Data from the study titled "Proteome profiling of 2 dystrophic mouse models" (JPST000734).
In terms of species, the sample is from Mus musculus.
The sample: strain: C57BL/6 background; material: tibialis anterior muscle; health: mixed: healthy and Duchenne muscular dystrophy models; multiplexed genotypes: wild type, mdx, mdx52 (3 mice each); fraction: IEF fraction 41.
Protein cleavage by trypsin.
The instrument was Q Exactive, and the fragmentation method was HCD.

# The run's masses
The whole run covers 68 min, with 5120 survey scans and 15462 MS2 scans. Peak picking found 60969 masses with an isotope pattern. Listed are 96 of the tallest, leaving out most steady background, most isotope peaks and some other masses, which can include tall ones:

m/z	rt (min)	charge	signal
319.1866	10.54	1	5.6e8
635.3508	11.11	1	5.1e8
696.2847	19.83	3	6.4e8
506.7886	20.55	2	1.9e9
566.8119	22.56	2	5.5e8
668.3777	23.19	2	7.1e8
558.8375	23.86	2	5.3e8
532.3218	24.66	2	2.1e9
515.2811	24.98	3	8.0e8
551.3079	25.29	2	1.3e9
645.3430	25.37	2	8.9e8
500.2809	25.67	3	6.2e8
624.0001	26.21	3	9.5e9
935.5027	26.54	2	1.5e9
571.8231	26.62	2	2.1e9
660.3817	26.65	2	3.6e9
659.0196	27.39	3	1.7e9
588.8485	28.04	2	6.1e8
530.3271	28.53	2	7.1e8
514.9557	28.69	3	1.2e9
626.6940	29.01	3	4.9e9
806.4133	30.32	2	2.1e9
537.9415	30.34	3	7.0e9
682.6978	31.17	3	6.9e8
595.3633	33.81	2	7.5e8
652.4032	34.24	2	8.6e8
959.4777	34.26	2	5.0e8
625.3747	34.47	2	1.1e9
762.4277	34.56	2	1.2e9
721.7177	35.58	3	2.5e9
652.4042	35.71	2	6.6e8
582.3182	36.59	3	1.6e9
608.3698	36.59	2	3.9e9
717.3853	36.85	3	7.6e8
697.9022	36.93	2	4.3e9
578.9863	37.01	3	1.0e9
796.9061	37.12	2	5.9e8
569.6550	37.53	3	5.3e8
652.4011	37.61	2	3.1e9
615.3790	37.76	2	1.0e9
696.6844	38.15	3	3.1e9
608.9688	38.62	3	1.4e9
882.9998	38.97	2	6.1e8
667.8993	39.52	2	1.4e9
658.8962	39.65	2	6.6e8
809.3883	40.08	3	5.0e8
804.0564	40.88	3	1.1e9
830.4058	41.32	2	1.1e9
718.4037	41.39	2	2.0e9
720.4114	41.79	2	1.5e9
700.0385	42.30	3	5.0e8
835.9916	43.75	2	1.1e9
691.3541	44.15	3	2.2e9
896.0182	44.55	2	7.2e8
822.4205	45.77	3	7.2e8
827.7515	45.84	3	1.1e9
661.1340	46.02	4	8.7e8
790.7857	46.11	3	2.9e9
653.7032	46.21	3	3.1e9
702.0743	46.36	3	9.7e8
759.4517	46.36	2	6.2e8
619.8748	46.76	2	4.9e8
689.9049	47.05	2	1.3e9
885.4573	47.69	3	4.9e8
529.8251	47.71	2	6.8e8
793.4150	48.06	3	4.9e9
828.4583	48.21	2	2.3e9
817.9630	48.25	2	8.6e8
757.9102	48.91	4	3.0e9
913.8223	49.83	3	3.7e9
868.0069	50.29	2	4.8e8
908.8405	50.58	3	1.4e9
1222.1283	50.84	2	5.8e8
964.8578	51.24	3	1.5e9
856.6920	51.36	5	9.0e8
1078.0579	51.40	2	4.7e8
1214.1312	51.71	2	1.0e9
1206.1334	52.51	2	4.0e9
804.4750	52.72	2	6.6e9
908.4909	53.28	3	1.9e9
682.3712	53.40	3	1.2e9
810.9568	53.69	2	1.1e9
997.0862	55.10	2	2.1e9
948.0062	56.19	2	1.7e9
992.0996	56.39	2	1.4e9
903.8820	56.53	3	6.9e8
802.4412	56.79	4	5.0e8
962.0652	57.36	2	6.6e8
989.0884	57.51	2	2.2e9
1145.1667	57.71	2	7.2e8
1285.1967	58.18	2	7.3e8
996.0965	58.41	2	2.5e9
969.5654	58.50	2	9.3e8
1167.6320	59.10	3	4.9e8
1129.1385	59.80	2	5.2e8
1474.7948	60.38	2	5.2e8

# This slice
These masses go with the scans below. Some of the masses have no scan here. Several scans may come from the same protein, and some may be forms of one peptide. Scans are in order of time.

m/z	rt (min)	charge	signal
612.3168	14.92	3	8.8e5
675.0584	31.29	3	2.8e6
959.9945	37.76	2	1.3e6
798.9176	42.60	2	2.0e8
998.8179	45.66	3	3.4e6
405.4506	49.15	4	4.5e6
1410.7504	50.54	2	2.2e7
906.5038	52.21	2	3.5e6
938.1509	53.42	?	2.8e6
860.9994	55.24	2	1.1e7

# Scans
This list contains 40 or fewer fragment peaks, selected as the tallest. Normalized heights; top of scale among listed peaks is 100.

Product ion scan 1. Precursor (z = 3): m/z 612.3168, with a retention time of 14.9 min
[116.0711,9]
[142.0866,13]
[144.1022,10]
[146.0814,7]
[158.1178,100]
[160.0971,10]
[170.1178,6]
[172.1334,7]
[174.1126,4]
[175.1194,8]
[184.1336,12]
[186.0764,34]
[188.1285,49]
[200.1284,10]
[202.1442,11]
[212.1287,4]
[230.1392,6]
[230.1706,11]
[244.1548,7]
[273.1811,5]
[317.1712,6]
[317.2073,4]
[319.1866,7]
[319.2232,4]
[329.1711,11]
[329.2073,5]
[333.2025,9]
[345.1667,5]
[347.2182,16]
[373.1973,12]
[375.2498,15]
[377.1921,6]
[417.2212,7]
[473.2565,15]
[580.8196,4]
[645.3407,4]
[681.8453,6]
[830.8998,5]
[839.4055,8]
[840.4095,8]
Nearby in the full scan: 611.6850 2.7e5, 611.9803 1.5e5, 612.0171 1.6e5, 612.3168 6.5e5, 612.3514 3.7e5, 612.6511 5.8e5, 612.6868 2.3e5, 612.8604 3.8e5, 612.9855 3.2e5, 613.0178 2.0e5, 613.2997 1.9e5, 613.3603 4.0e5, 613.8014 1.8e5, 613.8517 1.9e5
First choice: [TMT6plex]-GADSGGEK[TMT6plex]EEGANR (prob. 0.90)
Matched peaks: 175.1194 -> y1, 230.1706 -> whole tag, 417.2212 -> y4, 473.2565 -> b3, 580.8196 -> b8++, 645.3407 -> b9++, 681.8453 -> y11++

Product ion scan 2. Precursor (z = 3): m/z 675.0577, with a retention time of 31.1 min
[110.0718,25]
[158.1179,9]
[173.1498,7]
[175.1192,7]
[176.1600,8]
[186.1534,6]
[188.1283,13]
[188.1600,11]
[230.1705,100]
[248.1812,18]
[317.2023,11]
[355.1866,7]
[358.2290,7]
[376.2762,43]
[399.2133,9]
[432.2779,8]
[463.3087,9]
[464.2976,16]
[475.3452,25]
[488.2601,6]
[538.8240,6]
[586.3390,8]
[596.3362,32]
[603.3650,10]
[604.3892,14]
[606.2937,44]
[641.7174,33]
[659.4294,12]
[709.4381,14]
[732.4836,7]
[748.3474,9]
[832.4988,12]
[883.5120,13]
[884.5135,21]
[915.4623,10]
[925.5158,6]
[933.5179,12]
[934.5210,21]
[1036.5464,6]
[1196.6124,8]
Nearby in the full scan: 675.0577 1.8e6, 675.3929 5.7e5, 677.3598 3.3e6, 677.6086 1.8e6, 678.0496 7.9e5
First choice: [TMT6plex]-SSSDLK[TMT6plex]DK[Succinyl]EVK[TMT6plex] (prob. 0.90)
Matched peaks: 230.1705 -> whole tag, 317.2023 -> b1, 376.2762 -> y1, 475.3452 -> y2, 538.8240 -> b6++, 596.3362 -> b7++, 604.3892 -> y3, 606.2937 -> b4, 709.4381 -> y7++, 832.4988 -> y4

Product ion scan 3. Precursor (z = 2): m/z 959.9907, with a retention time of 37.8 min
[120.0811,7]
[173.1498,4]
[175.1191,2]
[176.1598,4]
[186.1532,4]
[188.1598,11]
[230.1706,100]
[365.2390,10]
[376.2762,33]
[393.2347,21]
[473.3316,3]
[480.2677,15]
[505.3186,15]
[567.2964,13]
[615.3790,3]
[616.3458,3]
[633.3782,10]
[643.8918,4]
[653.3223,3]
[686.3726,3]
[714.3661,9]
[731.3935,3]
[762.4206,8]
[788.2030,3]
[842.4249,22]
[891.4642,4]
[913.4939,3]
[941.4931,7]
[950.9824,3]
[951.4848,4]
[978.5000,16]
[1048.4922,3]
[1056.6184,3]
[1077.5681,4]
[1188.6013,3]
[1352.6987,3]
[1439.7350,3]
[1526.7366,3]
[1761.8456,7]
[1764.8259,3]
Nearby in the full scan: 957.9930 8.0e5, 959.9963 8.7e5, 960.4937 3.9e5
First choice: [TMT6plex]-YSSFQVSEEQEK[TMT6plex] (prob. 0.90)
Matched peaks: 120.0811 -> imm(F), 230.1706 -> whole tag, 365.2390 -> a1, 376.2762 -> y1, 393.2347 -> b1, 480.2677 -> b2, 505.3186 -> y2, 567.2964 -> b3, 616.3458 -> y3-NH3, 633.3782 -> y3, 686.3726 -> a4, 714.3661 -> b4, 762.4206 -> y4, 842.4249 -> b5, 891.4642 -> y5, 913.4939 -> a6, 941.4931 -> b6, 950.9824 -> p-H2O++, 951.4848 -> p-NH3++, 978.5000 -> y6, 1077.5681 -> y7, 1188.6013 -> y8-NH3, 1352.6987 -> y9, 1439.7350 -> y10

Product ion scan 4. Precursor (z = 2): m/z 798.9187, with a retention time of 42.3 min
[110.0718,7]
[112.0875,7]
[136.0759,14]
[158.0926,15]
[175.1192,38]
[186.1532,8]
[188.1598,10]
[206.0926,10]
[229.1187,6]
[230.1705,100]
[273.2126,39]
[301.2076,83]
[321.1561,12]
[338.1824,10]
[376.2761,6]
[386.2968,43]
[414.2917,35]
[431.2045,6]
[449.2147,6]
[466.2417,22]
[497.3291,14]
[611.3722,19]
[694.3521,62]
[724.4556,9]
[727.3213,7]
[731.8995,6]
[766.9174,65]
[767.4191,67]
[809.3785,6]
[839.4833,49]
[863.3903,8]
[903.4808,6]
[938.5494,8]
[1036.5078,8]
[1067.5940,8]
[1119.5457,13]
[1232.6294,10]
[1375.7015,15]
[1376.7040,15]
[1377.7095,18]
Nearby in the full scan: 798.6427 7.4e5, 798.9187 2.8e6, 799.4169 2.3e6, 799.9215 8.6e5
First choice: [TMT6plex]-AIM[Oxidation]NLDVEQYR (prob. 0.99)
Matched peaks: 112.0875 -> imm(R-NH3), 136.0759 -> imm(Y), 158.0926 -> y1-NH3, 175.1192 -> y1, 229.1187 -> internal LD, 230.1705 -> whole tag, 273.2126 -> a1, 301.2076 -> b1, 321.1561 -> y2-NH3, 338.1824 -> y2, 386.2968 -> a2, 414.2917 -> b2, 449.2147 -> y3-NH3, 466.2417 -> y3, 497.3291 -> b3-CH4SO, 611.3722 -> b4-CH4SO, 694.3521 -> y5, 724.4556 -> b5-CH4SO, 766.9174 -> p-CH4SO++, 767.4191 -> p-CH4SO++ isotope, 809.3785 -> y6, 839.4833 -> b6-CH4SO, 903.4808 -> b6, 938.5494 -> b7-CH4SO, 1036.5078 -> y8, 1067.5940 -> b8-CH4SO, 1119.5457 -> y9-CH4SO, 1232.6294 -> y10-CH4SO

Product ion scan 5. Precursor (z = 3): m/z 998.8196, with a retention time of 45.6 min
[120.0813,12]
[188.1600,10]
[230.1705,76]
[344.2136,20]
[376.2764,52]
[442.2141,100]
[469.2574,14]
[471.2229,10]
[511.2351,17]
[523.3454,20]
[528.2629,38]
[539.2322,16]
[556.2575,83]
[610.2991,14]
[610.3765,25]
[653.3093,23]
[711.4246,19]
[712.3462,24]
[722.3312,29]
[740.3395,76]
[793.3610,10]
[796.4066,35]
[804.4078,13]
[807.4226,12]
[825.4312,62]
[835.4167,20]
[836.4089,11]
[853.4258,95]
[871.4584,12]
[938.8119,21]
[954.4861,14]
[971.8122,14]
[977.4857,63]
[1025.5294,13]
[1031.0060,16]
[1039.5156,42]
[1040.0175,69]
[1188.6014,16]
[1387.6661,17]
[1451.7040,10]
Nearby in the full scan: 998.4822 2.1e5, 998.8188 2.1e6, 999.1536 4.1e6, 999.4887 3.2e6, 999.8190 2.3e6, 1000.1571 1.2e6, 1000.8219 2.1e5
First choice: [TMT6plex]-D[Dehydrated]DNPSLPPFERPEAEAM[Oxidation]C[Carbamidomethyl]TSFK[TMT6plex] (prob. 0.45) or [TMT6plex]-DD[Dehydrated]NPSLPPFERPEAEAM[Oxidation]C[Carbamidomethyl]TSFK[TMT6plex] (prob. 0.45)
The doubt is over which residue is modified.
Matched peaks (best match): 120.0813 -> imm(F), 230.1705 -> whole tag, 376.2764 -> y1, 442.2141 -> b2, 471.2229 -> internal PPFE, 523.3454 -> y2, 528.2629 -> a3, 539.2322 -> b3-NH3, 556.2575 -> b3, 610.3765 -> y3, 653.3093 -> b4, 711.4246 -> y4, 712.3462 -> a5, 722.3312 -> b5-H2O, 740.3395 -> b5, 804.4078 -> y12-CH4SO++, 825.4312 -> a6, 835.4167 -> b6-H2O, 836.4089 -> y12++, 853.4258 -> b6, 871.4584 -> y5, 954.4861 -> y6-CH4SO, 977.4857 -> p-CH4SO+++, 1025.5294 -> y7-CH4SO, 1451.7040 -> y11-CH4SO

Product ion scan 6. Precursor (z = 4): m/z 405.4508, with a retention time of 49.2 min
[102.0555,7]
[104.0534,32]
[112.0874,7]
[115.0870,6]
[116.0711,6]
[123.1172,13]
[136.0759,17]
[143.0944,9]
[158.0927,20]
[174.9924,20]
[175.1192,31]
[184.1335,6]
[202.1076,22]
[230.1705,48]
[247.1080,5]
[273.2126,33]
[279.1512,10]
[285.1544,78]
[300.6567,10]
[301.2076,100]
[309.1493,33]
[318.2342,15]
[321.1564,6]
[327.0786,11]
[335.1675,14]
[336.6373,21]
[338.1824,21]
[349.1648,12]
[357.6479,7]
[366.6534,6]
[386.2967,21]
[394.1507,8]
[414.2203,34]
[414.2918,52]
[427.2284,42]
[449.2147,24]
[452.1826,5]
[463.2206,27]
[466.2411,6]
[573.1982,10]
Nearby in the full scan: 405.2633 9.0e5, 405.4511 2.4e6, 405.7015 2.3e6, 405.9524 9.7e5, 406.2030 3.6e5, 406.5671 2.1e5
Compared with scan 4, the neutral mass is about 21.95 Da heavier. The peaks in common include scan 4's b1, b2, y1, y2 and y3.
First choice: [TMT6plex]-AIMNLDVEQYR plus a calcium ion in place of two protons (+37.947 Da), site not determined (prob. 0.90)
Matched peaks: 104.0534 -> imm(M), 112.0874 -> imm(R-NH3), 136.0759 -> imm(Y), 158.0927 -> y1-NH3, 175.1192 -> y1, 230.1705 -> whole tag, 273.2126 -> a1, 301.2076 -> b1, 321.1564 -> y2-NH3, 338.1824 -> y2, 357.6479 -> y5-H2O++, 366.6534 -> y5++, 386.2967 -> a2, 414.2918 -> b2, 449.2147 -> y3-NH3, 466.2411 -> y3

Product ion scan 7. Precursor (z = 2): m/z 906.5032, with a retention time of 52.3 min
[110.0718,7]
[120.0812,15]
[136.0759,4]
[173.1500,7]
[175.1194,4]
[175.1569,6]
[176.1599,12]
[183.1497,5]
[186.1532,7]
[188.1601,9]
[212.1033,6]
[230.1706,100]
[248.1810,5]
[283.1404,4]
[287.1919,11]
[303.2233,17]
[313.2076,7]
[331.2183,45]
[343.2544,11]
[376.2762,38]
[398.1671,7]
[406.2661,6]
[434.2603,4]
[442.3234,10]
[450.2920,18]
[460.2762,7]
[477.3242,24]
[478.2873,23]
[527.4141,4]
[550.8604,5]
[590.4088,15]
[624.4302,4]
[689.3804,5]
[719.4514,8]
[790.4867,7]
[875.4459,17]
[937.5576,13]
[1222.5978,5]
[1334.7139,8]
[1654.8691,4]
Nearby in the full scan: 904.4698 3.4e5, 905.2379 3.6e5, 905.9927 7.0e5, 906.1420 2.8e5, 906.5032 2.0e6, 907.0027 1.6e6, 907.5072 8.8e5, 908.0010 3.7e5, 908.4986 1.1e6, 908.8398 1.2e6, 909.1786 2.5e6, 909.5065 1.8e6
First choice: [TMT6plex]-TFPNADFAEITK[TMT6plex] (prob. 0.99)
Matched peaks: 120.0812 -> imm(F), 212.1033 -> internal PN, 230.1706 -> whole tag, 283.1404 -> internal PNA, 303.2233 -> a1, 331.2183 -> b1, 376.2762 -> y1, 398.1671 -> internal PNAD, 450.2920 -> a2, 460.2762 -> b2-H2O, 477.3242 -> y2, 478.2873 -> b2, 590.4088 -> y3, 689.3804 -> b4, 719.4514 -> y4, 790.4867 -> y5, 875.4459 -> b6, 937.5576 -> y6, 1222.5978 -> b9, 1334.7139 -> y10

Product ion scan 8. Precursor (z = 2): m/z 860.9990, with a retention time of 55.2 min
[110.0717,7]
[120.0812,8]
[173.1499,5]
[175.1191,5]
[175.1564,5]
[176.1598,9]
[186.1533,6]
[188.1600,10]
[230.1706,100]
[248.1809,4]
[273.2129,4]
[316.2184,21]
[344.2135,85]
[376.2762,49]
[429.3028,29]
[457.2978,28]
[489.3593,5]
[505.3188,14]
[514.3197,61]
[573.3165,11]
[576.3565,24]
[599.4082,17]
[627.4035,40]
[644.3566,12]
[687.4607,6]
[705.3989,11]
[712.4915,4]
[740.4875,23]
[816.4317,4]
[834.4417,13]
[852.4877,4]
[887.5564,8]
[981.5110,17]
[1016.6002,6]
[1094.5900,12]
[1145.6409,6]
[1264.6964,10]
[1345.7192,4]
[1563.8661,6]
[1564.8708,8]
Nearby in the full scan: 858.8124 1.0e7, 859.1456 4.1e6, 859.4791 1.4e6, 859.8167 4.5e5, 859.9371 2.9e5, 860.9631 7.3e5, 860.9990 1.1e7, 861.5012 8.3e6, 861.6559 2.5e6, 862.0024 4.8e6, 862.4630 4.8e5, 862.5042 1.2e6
First choice: [TMT6plex]-NIGILFEEAEK[TMT6plex] (prob. 0.99)
Matched peaks: 120.0812 -> imm(F), 230.1706 -> whole tag, 316.2184 -> a1, 344.2135 -> b1, 376.2762 -> y1, 429.3028 -> a2, 457.2978 -> b2, 505.3188 -> y2, 514.3197 -> b3, 576.3565 -> y3, 599.4082 -> a4, 627.4035 -> b4, 705.3989 -> y4, 712.4915 -> a5, 740.4875 -> b5, 816.4317 -> y5-H2O, 834.4417 -> y5, 852.4877 -> p-NH3++, 887.5564 -> b6, 981.5110 -> y6, 1016.6002 -> b7, 1094.5900 -> y7, 1145.6409 -> b8, 1264.6964 -> y9, 1345.7192 -> b10

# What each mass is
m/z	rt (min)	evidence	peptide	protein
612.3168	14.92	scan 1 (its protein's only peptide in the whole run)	[TMT6plex]-GADSGGEK[TMT6plex]EEGANR	Pbdc1 (rests on one peptide)
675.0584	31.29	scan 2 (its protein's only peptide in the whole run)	[TMT6plex]-SSSDLK[TMT6plex]DK[Succinyl]EVK[TMT6plex]	Trdn (rests on one peptide)
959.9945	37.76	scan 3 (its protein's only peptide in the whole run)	[TMT6plex]-YSSFQVSEEQEK[TMT6plex]	Fcn1 (rests on one peptide)
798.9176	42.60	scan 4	[TMT6plex]-AIM[Oxidation]NLDVEQYR	Gpd2
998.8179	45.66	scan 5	[TMT6plex]-D[Dehydrated]DNPSLPPFERPEAEAM[Oxidation]C[Carbamidomethyl]TSFK[TMT6plex] (site uncertain)	Alb
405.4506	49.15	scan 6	[TMT6plex]-AIMNLDVEQYR with a calcium ion in place of two protons (+37.947 Da); the site is not settled	Gpd2
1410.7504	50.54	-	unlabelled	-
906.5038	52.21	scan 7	[TMT6plex]-TFPNADFAEITK[TMT6plex]	Alb
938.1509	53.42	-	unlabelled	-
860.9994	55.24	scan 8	[TMT6plex]-NIGILFEEAEK[TMT6plex]	Lamb1

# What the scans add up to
- Scans 5 and 7: 2 peptides of Albumin (Alb, P07724). These scans cover residues 131-152 and 246-257 of its 608 residues.